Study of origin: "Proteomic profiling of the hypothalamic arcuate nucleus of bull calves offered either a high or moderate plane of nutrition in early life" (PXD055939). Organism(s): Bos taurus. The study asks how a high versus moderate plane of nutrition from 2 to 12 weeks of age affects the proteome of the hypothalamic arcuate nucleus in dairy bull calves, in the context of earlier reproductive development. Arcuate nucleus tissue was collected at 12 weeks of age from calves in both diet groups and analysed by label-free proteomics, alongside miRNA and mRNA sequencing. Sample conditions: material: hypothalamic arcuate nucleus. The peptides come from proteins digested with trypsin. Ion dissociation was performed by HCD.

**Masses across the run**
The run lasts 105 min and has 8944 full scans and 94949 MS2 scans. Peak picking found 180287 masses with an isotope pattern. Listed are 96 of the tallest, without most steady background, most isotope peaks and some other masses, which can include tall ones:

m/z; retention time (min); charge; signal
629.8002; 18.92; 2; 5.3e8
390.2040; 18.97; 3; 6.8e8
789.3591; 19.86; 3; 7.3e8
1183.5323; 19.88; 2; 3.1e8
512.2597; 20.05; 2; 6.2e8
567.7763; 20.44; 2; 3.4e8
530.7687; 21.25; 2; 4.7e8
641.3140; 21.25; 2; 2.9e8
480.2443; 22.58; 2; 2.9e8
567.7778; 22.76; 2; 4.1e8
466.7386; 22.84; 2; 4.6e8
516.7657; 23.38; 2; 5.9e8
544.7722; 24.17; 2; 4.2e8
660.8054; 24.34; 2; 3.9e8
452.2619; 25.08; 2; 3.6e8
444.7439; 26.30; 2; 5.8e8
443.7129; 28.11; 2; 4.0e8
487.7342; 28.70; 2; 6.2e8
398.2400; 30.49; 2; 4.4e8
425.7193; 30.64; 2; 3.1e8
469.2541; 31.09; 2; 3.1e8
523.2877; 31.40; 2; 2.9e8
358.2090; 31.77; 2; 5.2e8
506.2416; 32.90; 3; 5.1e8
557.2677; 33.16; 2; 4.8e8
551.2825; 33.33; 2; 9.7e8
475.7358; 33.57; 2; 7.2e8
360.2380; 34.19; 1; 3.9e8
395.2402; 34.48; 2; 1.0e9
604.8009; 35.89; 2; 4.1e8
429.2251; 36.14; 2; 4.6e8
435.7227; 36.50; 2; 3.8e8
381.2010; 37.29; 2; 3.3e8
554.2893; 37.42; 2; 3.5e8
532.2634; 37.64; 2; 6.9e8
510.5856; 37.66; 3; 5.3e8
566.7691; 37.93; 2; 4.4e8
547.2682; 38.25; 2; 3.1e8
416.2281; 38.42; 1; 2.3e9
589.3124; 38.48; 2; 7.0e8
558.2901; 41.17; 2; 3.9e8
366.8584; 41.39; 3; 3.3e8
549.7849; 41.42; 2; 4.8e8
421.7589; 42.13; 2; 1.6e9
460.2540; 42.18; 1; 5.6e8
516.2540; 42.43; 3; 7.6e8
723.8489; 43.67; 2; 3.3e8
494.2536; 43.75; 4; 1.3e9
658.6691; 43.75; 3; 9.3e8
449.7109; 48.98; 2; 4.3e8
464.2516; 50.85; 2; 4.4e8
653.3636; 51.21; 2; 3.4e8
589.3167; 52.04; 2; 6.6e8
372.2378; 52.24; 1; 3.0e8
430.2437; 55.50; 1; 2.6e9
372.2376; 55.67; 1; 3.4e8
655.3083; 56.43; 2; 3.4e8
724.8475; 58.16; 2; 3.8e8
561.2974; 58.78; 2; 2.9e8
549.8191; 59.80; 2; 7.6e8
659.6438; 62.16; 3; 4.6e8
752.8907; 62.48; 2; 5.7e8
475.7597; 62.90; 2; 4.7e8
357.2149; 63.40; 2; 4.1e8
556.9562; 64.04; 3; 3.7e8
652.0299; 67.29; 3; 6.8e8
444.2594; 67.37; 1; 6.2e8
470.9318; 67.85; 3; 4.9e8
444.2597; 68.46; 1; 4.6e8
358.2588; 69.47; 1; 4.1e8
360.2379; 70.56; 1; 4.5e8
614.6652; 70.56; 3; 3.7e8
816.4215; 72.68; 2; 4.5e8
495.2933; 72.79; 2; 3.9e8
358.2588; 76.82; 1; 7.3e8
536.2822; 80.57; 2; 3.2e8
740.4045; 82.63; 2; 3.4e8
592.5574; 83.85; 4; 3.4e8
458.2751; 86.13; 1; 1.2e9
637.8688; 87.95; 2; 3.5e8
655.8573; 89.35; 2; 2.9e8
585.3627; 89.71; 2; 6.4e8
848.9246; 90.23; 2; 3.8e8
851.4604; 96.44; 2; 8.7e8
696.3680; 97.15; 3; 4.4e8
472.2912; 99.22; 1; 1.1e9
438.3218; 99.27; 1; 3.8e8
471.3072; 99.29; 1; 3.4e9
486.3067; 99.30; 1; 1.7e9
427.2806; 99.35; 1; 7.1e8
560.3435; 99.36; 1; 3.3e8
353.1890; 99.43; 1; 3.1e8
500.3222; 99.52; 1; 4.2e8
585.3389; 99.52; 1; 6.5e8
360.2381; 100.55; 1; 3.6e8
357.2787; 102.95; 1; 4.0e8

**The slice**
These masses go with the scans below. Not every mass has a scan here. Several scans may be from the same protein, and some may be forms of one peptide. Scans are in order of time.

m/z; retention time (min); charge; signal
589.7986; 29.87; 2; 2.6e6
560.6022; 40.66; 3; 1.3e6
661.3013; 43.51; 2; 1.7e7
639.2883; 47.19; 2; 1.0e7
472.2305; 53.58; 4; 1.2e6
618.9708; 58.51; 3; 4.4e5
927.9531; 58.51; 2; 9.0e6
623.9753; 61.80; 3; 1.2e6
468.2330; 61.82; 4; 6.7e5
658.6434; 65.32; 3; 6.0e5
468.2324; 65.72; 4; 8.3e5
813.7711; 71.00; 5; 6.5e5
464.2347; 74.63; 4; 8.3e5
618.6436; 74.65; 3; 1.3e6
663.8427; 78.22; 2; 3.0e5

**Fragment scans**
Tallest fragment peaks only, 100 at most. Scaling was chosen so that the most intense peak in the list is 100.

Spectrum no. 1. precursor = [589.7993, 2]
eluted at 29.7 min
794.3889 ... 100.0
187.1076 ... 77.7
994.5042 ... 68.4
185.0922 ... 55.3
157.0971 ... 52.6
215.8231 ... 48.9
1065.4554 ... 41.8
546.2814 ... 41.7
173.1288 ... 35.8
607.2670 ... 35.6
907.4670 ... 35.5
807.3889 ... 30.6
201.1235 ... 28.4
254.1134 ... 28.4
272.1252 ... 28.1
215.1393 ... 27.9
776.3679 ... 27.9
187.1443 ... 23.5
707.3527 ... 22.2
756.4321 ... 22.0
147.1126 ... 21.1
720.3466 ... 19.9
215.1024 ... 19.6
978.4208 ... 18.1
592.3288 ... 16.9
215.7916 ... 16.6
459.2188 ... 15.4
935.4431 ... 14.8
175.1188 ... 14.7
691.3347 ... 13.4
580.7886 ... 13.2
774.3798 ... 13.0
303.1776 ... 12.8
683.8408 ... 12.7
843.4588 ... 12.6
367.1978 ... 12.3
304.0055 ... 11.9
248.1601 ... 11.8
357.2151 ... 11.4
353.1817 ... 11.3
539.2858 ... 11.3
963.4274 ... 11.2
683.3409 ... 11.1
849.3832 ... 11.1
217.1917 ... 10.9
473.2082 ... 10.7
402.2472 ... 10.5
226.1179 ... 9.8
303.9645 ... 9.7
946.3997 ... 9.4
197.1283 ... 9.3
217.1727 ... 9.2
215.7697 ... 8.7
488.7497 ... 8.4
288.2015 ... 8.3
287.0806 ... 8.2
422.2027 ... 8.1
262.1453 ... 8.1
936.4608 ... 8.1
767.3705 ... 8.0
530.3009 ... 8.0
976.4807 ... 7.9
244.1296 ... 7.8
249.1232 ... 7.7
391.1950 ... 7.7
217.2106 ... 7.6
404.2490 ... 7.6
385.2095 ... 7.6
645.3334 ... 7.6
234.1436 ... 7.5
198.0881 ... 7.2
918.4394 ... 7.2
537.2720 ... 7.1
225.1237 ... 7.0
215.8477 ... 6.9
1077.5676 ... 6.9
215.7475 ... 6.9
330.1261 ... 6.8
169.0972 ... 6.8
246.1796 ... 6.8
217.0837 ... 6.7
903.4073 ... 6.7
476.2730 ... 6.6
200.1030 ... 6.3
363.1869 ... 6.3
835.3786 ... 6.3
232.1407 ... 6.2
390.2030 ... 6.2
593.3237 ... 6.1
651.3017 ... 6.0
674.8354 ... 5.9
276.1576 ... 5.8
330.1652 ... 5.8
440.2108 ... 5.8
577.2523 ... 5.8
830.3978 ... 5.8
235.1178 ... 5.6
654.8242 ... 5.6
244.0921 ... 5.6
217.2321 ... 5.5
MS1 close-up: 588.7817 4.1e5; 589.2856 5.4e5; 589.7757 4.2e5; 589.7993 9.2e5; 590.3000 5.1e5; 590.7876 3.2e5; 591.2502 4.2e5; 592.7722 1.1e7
Assignments:
147.1126	y1
157.0971	a2
185.0922	b2
244.1296	a3
246.1796	y2
254.1134	b3-H2O
272.1252	b3
357.2151	a4
367.1978	b4-H2O
385.2095	b4
404.2490	y4
488.7497	y10-H2O++
537.2720	y11-H2O++
546.2814	y11++
580.7886	p-H2O++
592.3288	y6
707.3527	y7
776.3679	y8-H2O
794.3889	y8
907.4670	y9
976.4807	y10-H2O
994.5042	y10
Match: SPSLSDSTSAVK
Estimated confidence: 99%
Source protein: Microtubule associated protein 1B (MAP1B, A0A3Q1MTY6)

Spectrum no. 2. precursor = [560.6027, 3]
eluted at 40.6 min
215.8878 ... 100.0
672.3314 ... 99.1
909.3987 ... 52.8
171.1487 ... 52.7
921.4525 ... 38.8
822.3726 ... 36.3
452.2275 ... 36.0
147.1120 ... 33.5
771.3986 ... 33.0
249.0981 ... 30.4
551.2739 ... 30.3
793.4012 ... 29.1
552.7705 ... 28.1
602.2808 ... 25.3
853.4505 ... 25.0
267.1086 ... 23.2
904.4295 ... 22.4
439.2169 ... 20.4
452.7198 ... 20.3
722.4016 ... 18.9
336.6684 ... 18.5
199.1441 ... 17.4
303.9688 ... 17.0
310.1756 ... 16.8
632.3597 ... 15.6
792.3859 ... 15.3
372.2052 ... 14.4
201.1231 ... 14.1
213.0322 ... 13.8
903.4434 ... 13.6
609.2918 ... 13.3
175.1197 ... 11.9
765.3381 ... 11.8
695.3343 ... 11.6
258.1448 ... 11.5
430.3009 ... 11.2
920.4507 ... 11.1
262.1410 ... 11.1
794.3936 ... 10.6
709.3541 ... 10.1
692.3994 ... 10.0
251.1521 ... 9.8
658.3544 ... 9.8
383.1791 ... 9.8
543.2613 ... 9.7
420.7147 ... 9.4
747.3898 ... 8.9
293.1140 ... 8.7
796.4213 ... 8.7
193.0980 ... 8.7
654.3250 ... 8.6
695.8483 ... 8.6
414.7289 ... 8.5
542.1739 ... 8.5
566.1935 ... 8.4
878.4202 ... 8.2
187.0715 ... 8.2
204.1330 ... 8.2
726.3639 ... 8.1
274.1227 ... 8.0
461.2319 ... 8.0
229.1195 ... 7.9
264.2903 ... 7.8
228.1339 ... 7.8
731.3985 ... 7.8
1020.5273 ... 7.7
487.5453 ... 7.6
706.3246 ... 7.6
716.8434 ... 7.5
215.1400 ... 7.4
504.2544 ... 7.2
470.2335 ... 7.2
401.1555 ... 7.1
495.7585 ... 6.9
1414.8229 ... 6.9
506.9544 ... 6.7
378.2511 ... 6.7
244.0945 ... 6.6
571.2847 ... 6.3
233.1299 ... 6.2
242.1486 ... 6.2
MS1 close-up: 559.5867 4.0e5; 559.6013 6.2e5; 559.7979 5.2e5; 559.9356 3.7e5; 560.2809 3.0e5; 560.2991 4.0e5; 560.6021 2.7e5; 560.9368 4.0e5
Assignments:
147.1120	y1
258.1448	y2-H2O
336.6684	b6++
383.1791	y5++
420.7147	b8-H2O++
439.2169	y3
470.2335	int(RTPD)
602.2808	y4
654.3250	b6-H2O
672.3314	b6
765.3381	y5
771.3986	b7
822.3726	y6
909.3987	y7
Match: TTRTPDVSGYYYEK
Estimated confidence: 99%
Source protein: Microtubule associated protein 1B (MAP1B, A0A3Q1MTY6)
Likely interfering peptide: VVQC[Carbamidomethyl]SDLGLK (2+), giving b2 199.1441, y4 430.3009, y6 632.3597, y7 792.3859, y8 920.4507

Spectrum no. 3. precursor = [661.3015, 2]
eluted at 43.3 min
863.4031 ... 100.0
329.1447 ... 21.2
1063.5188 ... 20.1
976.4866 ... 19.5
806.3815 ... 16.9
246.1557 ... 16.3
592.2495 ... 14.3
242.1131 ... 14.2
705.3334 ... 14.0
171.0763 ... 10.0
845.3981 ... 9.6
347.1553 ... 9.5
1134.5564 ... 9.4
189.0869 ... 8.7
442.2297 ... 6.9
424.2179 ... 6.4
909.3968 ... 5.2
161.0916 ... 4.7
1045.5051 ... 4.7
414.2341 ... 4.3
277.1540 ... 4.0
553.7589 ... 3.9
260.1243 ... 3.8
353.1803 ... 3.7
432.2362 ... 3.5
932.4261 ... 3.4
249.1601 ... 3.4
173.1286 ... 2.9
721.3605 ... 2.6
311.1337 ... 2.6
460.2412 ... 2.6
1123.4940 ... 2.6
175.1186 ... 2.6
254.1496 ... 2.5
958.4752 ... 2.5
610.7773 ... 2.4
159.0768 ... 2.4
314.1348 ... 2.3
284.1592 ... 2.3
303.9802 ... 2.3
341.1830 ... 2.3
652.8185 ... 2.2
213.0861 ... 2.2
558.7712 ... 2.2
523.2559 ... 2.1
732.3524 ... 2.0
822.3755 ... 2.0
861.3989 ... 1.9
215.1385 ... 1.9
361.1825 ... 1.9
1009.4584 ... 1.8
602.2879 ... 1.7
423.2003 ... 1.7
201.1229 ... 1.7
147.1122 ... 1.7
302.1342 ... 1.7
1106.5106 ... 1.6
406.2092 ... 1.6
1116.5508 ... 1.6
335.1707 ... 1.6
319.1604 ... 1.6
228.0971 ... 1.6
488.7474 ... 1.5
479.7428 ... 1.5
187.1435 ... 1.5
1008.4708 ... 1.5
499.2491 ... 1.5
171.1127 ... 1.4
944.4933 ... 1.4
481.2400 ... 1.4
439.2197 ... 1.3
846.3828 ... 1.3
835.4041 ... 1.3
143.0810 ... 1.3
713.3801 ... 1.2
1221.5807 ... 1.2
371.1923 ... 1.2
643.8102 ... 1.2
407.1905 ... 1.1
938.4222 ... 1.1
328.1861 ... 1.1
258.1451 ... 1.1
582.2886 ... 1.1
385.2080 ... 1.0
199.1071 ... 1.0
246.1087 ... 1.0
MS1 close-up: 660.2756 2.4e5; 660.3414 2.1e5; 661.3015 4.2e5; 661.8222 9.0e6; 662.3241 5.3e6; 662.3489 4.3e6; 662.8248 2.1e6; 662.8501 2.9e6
Relative to scan 2, the neutral mass is about 358.20 Da lighter. Recurring here: scan 2's y1, y3, y4, y6 and y7. Shifted by that mass: scan 2's b6 to 314.1348 (b3 here).
Assignments:
147.1122	y1
171.1127	a2
199.1071	b2
258.1451	y2-H2O
314.1348	b3
439.2197	y3
602.2879	y4
610.7773	y10++
822.3755	y6
909.3968	y7
1008.4708	y8
1123.4940	y9
Match: TPDVSGYYYEK
Estimated confidence: 90%
Source protein: Microtubule associated protein 1B (MAP1B, A0A3Q1MTY6)
Likely interfering peptide: TSASIGTLC[Carbamidomethyl]ADAR (2+), giving y1 175.1186, b2 189.0869, y2 246.1557, b3 260.1243, b4 347.1553, y3 361.1825, b5 460.2412, y5 592.2495, y6 705.3334, y7 806.3815, y8 863.4031, y9 976.4866, y10 1063.5188, y11 1134.5564

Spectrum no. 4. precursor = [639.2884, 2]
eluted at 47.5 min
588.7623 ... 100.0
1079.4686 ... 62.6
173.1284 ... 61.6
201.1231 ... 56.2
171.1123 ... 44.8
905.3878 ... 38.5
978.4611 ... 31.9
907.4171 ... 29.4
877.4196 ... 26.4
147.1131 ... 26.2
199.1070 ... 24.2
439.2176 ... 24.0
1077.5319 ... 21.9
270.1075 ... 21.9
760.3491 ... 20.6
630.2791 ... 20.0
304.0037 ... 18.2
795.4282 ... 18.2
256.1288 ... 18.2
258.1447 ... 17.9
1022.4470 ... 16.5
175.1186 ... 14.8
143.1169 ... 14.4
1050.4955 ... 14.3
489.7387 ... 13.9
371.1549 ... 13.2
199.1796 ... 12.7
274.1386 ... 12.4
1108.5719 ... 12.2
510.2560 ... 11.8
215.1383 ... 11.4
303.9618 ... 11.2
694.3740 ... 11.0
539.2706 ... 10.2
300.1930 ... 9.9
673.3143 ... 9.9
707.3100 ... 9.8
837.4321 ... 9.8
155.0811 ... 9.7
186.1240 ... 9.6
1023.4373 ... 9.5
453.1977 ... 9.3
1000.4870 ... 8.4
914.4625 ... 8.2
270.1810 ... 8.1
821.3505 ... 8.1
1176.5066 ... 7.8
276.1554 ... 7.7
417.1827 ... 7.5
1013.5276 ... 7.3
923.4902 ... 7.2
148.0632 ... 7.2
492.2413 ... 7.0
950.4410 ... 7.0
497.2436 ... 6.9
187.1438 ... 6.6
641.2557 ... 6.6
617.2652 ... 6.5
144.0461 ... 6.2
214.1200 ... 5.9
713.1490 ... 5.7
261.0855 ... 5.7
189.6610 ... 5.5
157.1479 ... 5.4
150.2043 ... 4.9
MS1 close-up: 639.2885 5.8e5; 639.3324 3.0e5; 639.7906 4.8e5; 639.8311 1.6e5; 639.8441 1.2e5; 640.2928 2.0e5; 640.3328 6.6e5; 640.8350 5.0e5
Assignments:
147.1131	y1
155.0811	int(PG)
171.1123	a2
199.1070	b2
256.1288	b3
258.1447	y2-H2O
270.1075	int(PGD)
276.1554	y2
371.1549	b4
439.2176	y3
492.2413	y4-H2O
510.2560	y4
588.7623	y10++
630.2791	p-H2O++
673.3143	y5
760.3491	y6
821.3505	b8-H2O
907.4171	y7
1022.4470	y8
1079.4686	y9
1176.5066	y10
Match: TPGDFSYAYEK
Estimated confidence: 99%
Source protein: Microtubule associated protein 1B (MAP1B, A0A3Q1MTY6)

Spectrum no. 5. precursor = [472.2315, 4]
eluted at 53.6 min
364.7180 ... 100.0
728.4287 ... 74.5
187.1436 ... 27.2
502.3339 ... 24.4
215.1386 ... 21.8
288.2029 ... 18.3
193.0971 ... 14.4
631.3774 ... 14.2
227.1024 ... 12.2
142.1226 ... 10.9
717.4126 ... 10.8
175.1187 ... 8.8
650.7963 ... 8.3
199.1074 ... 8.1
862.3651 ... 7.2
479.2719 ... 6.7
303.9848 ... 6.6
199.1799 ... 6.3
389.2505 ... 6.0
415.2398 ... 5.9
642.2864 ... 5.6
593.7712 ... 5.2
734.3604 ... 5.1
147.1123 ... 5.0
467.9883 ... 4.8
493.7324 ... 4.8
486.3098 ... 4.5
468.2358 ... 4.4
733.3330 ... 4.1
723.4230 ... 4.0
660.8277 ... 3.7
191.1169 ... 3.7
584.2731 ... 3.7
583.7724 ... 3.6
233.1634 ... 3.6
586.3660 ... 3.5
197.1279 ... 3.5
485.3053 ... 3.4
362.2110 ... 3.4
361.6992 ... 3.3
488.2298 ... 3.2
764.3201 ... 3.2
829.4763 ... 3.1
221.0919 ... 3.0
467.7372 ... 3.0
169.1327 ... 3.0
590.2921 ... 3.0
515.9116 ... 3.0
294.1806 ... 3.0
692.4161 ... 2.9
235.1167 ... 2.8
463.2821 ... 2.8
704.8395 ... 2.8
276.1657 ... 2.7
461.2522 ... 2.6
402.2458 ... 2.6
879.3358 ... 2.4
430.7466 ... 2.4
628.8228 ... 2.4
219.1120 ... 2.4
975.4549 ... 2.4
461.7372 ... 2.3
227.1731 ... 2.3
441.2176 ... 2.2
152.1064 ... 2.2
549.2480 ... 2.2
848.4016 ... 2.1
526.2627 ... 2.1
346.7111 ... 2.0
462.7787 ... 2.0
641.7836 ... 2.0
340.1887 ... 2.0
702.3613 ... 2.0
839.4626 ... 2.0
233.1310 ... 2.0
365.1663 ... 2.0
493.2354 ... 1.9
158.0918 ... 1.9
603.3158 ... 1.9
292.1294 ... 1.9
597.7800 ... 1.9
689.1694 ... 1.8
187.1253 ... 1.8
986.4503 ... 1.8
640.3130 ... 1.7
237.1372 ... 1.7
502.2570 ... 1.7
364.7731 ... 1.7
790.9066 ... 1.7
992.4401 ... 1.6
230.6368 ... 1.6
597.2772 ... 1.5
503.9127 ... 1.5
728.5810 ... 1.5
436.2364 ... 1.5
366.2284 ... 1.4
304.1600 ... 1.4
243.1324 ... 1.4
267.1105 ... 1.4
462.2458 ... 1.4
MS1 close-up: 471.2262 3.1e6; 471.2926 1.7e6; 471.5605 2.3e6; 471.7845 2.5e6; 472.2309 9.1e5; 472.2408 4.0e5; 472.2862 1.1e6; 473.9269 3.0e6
Assignments:
158.0918	y1-NH3
175.1187	y1
402.2458	y3
430.7466	y7++
479.2719	y8++
586.3660	y5
603.3158	y10++
628.8228	y11-CH4SO++
660.8277	y11++
702.3613	y12-CH4SO++
723.4230	y6
734.3604	y12++
764.3201	b7-H2O
790.9066	y13++
Match: ASM[Oxidation]LFDTM[Oxidation]PHHLALNR
Estimated confidence: 90%
Source protein: Microtubule associated protein 1B (MAP1B, A0A3Q1MTY6)
Likely interfering peptide: ITPELLTR (2+), giving b2 215.1386, y2 276.1657, y3 389.2505, y4 502.3339, y5 631.3774, y6 728.4287, y7 829.4763

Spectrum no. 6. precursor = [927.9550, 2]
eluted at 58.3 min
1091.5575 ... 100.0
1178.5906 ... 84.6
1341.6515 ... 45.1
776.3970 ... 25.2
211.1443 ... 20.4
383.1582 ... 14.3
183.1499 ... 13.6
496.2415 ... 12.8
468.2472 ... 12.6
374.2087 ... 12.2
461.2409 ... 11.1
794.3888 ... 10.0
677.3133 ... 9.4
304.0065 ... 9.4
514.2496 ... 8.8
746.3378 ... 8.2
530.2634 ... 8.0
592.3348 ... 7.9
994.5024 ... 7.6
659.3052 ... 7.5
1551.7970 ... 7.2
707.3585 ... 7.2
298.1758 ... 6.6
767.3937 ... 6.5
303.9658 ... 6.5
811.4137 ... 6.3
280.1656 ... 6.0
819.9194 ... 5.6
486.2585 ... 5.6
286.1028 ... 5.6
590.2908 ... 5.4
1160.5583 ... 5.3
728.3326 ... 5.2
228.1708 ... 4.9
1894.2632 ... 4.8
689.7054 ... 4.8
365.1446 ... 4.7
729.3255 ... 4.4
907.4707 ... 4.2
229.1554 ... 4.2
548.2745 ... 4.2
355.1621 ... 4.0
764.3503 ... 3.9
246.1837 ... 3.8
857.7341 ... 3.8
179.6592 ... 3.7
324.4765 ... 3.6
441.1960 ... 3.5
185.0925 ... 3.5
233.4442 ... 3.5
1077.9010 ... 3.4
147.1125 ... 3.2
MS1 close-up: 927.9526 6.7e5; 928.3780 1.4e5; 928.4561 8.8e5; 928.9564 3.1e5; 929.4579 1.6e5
Relative to scan 1, the neutral mass is about 676.31 Da heavier. The peaks in common include that scan's y1, y2, y6, y7, y8, y9 and y10.
Assignments:
147.1125	y1
183.1499	int(PL-CO)
185.0925	int(SP)
211.1443	int(PL)
228.1708	y2-H2O
229.1554	y2-NH3
246.1837	y2
280.1656	int(SPL-H2O)
286.1028	b3-H2O
298.1758	int(SPL)
374.2087	int(PLY)
383.1582	b4-H2O
461.2409	int(SPLY)
486.2585	a5
496.2415	b5-H2O
514.2496	b5
592.3348	y6
659.3052	b6-H2O
677.3133	b6
707.3585	y7
746.3378	b7-H2O
764.3503	b7
767.3937	y15-H2O++
776.3970	y15++
794.3888	y8
819.9194	y16++
907.4707	y9
994.5024	y10
1091.5575	y11
1178.5906	y12
1341.6515	y13
1551.7970	y15
Match: ESSPLYSPSLSDSTSAVK
Estimated confidence: 99%
Source protein: Microtubule associated protein 1B (MAP1B, A0A3Q1MTY6)

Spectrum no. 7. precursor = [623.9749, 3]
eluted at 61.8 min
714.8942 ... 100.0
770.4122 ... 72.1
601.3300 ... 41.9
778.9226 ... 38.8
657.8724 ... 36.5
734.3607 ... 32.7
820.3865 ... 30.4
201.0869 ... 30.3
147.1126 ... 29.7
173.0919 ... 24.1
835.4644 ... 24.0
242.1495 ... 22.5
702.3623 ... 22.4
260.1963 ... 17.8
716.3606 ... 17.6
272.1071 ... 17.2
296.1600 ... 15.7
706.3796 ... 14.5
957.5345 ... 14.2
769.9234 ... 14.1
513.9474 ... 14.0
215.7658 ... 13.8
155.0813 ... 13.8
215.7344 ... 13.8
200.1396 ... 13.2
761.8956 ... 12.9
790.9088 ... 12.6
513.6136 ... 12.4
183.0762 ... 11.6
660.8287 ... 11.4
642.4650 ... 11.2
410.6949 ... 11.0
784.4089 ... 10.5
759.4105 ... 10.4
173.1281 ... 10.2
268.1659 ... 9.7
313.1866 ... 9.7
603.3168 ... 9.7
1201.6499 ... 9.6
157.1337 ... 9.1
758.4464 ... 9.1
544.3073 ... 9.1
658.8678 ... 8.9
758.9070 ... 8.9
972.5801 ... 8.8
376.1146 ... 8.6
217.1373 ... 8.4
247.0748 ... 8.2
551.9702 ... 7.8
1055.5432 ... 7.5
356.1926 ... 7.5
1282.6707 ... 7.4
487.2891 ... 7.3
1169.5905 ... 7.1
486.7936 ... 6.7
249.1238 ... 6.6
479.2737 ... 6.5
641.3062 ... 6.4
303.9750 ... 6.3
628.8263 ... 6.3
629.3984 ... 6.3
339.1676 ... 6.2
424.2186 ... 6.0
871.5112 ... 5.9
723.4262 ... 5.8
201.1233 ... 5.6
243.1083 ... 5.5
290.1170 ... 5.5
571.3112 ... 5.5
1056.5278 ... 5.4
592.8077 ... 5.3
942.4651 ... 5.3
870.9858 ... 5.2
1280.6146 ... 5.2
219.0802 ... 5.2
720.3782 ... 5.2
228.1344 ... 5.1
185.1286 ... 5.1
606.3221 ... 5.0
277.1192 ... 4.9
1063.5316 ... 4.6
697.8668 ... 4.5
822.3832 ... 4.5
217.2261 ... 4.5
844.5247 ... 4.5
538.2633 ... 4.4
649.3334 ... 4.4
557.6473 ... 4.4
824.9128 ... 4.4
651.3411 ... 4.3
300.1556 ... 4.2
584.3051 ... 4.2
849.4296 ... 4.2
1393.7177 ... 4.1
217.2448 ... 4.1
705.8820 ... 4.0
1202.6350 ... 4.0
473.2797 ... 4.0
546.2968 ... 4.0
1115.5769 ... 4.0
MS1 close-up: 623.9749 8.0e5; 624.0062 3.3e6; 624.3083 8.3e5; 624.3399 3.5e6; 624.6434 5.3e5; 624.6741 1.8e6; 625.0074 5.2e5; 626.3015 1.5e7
Against scan 5, this peptide measures about 15.99 Da lighter. Recurring here: scan 5's y6, y8++, y10++, y11++, y12++ and y13++.
Assignments:
272.1071	b3-H2O
290.1170	b3
473.2797	y4
479.2737	y8++
571.3112	y10-CH4SO++
603.3168	y10++
628.8263	y11-CH4SO++
660.8287	y11++
702.3623	y12-CH4SO++
723.4262	y6
734.3607	y12++
758.9070	y13-CH4SO++
759.4105	y13-CH4SO++ isotope
790.9088	y13++
957.5345	y8
Match: ASMLFDTM[Oxidation]PHHLALNR
Estimated confidence: 90%
Source protein: Microtubule associated protein 1B (MAP1B, A0A3Q1MTY6)
Likely interfering peptide: EALQNINDQSDRLLIK (3+), giving y1 147.1126, b2 201.0869, y2 260.1963, y5 642.4650, y7 844.5247, y8 972.5801, y10 1201.6499

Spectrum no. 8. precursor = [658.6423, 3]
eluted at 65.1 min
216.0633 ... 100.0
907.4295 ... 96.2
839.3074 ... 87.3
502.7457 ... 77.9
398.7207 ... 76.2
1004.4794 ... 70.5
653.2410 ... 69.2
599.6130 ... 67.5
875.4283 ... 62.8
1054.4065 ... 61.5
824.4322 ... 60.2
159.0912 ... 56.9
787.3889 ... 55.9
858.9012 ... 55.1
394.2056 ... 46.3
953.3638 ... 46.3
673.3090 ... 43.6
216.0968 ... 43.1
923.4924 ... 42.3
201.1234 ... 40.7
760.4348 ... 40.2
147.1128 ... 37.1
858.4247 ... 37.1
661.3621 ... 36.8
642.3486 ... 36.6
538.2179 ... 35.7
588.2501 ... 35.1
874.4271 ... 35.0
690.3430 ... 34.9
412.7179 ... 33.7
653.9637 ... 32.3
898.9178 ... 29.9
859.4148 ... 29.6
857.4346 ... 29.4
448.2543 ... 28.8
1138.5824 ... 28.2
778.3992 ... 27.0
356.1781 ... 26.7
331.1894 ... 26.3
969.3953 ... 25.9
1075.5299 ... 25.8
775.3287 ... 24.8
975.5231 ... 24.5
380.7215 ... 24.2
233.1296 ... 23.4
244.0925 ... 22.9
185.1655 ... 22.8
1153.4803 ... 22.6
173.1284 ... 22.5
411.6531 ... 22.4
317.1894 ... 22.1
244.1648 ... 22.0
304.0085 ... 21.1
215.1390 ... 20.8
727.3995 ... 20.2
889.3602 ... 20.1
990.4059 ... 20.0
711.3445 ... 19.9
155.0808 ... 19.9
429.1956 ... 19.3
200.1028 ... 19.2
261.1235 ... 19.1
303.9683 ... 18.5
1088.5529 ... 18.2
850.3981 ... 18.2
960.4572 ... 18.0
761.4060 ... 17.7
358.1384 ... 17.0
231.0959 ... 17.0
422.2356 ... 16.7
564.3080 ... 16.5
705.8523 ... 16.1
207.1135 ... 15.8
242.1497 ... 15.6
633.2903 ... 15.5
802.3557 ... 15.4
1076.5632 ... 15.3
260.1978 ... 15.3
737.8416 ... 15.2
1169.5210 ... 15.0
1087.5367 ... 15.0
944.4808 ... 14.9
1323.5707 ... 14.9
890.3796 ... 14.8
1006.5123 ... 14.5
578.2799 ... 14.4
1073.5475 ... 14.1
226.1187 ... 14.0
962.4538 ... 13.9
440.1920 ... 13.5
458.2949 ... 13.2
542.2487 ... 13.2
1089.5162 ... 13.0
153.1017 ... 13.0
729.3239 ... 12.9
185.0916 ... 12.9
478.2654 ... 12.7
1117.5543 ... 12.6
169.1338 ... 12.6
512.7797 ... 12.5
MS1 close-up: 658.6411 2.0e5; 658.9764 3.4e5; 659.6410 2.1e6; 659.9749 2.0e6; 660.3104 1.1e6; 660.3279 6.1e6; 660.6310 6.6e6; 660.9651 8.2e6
Assignments:
147.1128	y1
231.0959	a2
244.1648	y2
394.2056	y7++
478.2654	y4
673.3090	y6-NH3
690.3430	y6
778.3992	y14++
787.3889	y7
858.4247	y15++
874.4271	y8
969.3953	b8-H2O
1169.5210	b10-H2O
Match: EEC[Carbamidomethyl]PRPMSISPPDFSPK
Estimated confidence: 90%
Source protein: Microtubule associated protein 1B (MAP1B, A0A3Q1MTY6)

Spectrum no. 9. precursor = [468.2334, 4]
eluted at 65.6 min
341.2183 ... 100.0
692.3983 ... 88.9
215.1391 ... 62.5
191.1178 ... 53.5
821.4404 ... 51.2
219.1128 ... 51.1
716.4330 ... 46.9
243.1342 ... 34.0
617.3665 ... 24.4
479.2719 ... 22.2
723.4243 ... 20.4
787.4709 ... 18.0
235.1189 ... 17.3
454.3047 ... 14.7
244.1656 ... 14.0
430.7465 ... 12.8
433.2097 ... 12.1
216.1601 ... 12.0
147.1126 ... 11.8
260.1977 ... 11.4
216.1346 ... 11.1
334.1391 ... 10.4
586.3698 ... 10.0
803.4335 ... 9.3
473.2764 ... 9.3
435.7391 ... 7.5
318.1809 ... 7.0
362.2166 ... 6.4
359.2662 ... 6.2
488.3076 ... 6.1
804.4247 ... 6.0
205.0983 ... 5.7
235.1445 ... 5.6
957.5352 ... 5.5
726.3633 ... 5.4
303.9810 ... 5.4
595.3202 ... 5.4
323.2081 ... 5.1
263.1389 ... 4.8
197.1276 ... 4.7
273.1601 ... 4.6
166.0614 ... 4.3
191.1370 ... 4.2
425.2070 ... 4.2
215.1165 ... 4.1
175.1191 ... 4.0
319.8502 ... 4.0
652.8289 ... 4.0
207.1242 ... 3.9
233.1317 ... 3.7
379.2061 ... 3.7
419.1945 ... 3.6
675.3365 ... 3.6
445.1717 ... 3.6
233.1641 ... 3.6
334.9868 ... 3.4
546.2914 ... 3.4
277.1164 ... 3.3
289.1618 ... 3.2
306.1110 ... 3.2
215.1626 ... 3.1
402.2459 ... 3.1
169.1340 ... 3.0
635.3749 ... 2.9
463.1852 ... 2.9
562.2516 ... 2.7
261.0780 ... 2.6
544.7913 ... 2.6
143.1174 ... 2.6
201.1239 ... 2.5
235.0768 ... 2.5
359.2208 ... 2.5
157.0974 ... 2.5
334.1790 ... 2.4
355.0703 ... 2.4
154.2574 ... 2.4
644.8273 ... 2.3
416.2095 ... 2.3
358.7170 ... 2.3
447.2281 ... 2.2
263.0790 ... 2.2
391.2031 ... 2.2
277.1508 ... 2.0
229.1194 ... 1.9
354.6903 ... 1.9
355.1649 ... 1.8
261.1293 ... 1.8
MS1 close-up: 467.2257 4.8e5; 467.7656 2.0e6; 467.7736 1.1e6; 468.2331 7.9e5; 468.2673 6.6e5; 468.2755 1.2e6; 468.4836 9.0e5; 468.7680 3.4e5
Same neutral mass as scan 7, in a different charge state, but 4 min later. A modification may sit on another residue here, which would move the fragments between the two sites. The peaks in common include scan 7's y6, y8 and y8++.
Assignments:
175.1191	y1
289.1618	y2
306.1110	b3
319.8502	y8+++
362.2166	y6++
391.2031	a4
402.2459	y3
419.1945	b4
430.7465	y7++
479.2719	y8++
544.7913	y9++
586.3698	y5
595.3202	y10++
652.8289	y11++
723.4243	y6
726.3633	y12++
957.5352	y8
Match: ASM[Oxidation]LFDTMPHHLALNR
Estimated confidence: 90%
Source protein: Microtubule associated protein 1B (MAP1B, A0A3Q1MTY6)
Likely interfering peptide: FAVYLPPK (2+), giving y1 147.1126, b2 219.1128, y2 244.1656, b3 318.1809, y3 341.2183, y4 454.3047, y5 617.3665, y6 716.4330, y7 787.4709

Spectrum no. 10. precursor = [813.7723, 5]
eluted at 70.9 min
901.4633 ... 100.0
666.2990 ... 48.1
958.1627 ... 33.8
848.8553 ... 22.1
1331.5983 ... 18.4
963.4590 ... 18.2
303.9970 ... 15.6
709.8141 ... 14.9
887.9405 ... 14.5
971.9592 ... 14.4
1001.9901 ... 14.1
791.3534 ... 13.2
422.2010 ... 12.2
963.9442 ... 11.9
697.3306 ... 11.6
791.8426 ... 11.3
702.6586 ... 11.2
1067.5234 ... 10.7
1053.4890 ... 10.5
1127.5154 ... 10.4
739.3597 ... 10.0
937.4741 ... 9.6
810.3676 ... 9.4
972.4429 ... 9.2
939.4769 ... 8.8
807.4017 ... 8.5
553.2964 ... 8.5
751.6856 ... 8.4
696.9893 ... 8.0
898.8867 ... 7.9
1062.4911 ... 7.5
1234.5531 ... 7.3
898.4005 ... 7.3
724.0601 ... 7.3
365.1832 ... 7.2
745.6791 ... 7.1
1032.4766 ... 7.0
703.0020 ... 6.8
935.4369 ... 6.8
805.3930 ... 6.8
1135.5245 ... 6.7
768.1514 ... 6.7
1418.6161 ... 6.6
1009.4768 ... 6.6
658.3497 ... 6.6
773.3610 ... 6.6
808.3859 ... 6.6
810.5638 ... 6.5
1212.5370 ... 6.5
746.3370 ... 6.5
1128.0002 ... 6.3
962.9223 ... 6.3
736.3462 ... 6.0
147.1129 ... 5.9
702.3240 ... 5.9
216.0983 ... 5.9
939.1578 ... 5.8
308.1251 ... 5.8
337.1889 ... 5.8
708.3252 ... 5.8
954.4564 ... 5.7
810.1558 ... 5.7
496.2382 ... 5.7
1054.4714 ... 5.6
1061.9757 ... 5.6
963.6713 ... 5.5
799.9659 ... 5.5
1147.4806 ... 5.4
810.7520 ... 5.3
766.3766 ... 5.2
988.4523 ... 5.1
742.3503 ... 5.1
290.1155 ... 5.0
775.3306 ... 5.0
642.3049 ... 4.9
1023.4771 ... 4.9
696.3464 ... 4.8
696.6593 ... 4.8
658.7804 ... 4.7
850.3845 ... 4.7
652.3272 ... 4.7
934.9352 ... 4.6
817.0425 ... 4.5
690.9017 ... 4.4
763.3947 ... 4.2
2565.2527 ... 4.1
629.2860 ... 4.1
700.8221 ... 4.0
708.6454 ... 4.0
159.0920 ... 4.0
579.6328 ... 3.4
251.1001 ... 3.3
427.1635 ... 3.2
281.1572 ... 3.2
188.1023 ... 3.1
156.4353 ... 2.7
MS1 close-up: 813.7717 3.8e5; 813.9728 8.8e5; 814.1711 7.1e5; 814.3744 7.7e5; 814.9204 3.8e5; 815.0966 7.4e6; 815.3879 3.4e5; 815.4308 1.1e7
Assignments:
147.1129	y1
188.1023	a2
216.0983	b2
658.3497	y6
666.2990	y12++
700.8221	y13-H2O++
708.3252	y19+++
709.8141	y13++
791.3534	y14++
810.1558	p-H2O^5
810.3676	p-NH3^5
810.5638	p-NH3^5 isotope
848.8553	y15++
898.4005	y16++
934.9352	b18-NH3++
935.4369	b18-NH3++ isotope
962.9223	y17++
963.4590	b19-NH3++
971.9592	b19++
972.4429	b10-H2O
1032.4766	y9
1061.9757	y19++
1062.4911	b21-NH3++
1135.5245	b22++
1147.4806	y21++
1234.5531	y11
1331.5983	y12
1418.6161	y13
Match: QSPDHPTVGAGMLHITENGPTEVDYSPSDMQDSSLSHK
Estimated confidence: 90%
Source protein: Microtubule associated protein 1B (MAP1B, A0A3Q1MTY6)

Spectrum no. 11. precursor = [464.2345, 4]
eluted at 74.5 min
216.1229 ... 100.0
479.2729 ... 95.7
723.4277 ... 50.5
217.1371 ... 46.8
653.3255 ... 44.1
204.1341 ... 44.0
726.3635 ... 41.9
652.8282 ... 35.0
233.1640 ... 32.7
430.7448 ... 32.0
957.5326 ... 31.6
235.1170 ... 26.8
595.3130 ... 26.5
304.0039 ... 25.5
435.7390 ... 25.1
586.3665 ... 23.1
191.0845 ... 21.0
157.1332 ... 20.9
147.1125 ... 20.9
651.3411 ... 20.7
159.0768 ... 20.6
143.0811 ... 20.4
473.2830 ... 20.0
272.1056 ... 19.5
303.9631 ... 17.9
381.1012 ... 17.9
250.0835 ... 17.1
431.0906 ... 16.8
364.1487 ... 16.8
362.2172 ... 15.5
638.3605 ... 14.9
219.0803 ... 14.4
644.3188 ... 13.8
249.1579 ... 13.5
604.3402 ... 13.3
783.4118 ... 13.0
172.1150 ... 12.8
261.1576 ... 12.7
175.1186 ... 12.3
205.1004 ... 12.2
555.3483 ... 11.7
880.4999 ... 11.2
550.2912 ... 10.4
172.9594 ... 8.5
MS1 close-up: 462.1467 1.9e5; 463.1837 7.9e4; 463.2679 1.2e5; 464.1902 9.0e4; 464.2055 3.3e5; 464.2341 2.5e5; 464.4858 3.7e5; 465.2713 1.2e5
Compared with scan 7, the neutral mass is about 15.99 Da lighter. Shared peaks include that scan's y4, y6, y8 and y8++. Moved by the same mass, divided by the ion's charge: that scan's y10++ to 595.3130, y11++ to 652.8282, y12++ to 726.3635.
Assignments:
159.0768	b2
175.1186	y1
272.1056	b3-H2O
362.2172	y6++
364.1487	int(FDT)
430.7448	y7++
473.2830	y4
479.2729	y8++
586.3665	y5
595.3130	y10++
644.3188	y11-NH3++
652.8282	y11++
653.3255	y11++ isotope
723.4277	y6
726.3635	y12++
957.5326	y8
Match: ASMLFDTMPHHLALNR
Estimated confidence: 99%
Source protein: Microtubule associated protein 1B (MAP1B, A0A3Q1MTY6)

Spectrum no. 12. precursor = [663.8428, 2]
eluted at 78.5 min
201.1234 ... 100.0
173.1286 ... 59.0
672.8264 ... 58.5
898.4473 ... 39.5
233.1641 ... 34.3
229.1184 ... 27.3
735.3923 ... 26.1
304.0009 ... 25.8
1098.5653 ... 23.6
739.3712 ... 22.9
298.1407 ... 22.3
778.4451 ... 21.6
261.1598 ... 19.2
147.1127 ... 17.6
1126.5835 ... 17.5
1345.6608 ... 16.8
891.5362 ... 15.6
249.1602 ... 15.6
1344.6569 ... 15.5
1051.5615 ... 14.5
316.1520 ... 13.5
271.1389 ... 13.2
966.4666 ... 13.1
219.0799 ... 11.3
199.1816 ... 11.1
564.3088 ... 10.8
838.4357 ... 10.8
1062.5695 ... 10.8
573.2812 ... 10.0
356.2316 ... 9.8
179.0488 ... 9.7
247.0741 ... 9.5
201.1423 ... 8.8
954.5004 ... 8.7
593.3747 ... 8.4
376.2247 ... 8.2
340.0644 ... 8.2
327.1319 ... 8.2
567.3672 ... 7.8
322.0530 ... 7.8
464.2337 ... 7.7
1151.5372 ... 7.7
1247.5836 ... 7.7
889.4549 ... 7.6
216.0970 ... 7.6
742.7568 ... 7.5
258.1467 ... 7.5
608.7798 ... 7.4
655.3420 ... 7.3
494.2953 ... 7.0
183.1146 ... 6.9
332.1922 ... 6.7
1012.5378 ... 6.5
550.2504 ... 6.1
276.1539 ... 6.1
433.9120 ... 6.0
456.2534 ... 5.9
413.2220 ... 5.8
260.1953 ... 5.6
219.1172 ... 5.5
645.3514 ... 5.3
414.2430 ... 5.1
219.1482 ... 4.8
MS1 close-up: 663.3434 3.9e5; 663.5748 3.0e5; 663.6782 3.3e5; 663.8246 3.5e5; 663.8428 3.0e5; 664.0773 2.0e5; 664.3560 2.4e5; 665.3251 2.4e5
Assignments:
147.1127	y1
201.1234	a2
229.1184	b2
258.1467	y2-H2O
276.1539	y2
298.1407	b3-H2O
316.1520	b3
464.2337	y4
735.3923	y7
898.4473	y8
1098.5653	y10
Match: DISLYASLTSEK
Estimated confidence: 99%
Source protein: Microtubule associated protein 1B (MAP1B, A0A3Q1MTY6)

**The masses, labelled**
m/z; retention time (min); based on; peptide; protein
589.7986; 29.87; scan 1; SPSLSDSTSAVK; MAP1B
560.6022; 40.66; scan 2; TTRTPDVSGYYYEK; MAP1B
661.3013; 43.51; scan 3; TPDVSGYYYEK; MAP1B
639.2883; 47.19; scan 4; TPGDFSYAYEK; MAP1B
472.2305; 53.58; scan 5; ASM[Oxidation]LFDTM[Oxidation]PHHLALNR; MAP1B
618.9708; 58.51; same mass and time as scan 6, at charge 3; ESSPLYSPSLSDSTSAVK; MAP1B
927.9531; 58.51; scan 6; ESSPLYSPSLSDSTSAVK; MAP1B
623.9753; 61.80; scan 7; ASMLFDTM[Oxidation]PHHLALNR; MAP1B
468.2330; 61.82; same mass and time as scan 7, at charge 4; ASMLFDTM[Oxidation]PHHLALNR; MAP1B
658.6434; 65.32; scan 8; EEC[Carbamidomethyl]PRPMSISPPDFSPK; MAP1B
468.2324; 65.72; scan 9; ASM[Oxidation]LFDTMPHHLALNR; MAP1B
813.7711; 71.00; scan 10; QSPDHPTVGAGMLHITENGPTEVDYSPSDMQDSSLSHK; MAP1B
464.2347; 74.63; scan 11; ASMLFDTMPHHLALNR; MAP1B
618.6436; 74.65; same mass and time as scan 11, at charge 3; ASMLFDTMPHHLALNR; MAP1B
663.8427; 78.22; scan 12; DISLYASLTSEK; MAP1B

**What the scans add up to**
- Scans 1, 2, 3, 4, 5, 6, 7, 8, 9, 10, 11 and 12: 9 peptides of Microtubule associated protein 1B (MAP1B, A0A3Q1MTY6). These scans cover residues 1606-1622, 1660-1697, 1753-1764, 1786-1803, 1829-1844, 1859-1869 and 1890-1903 of its 2463 residues.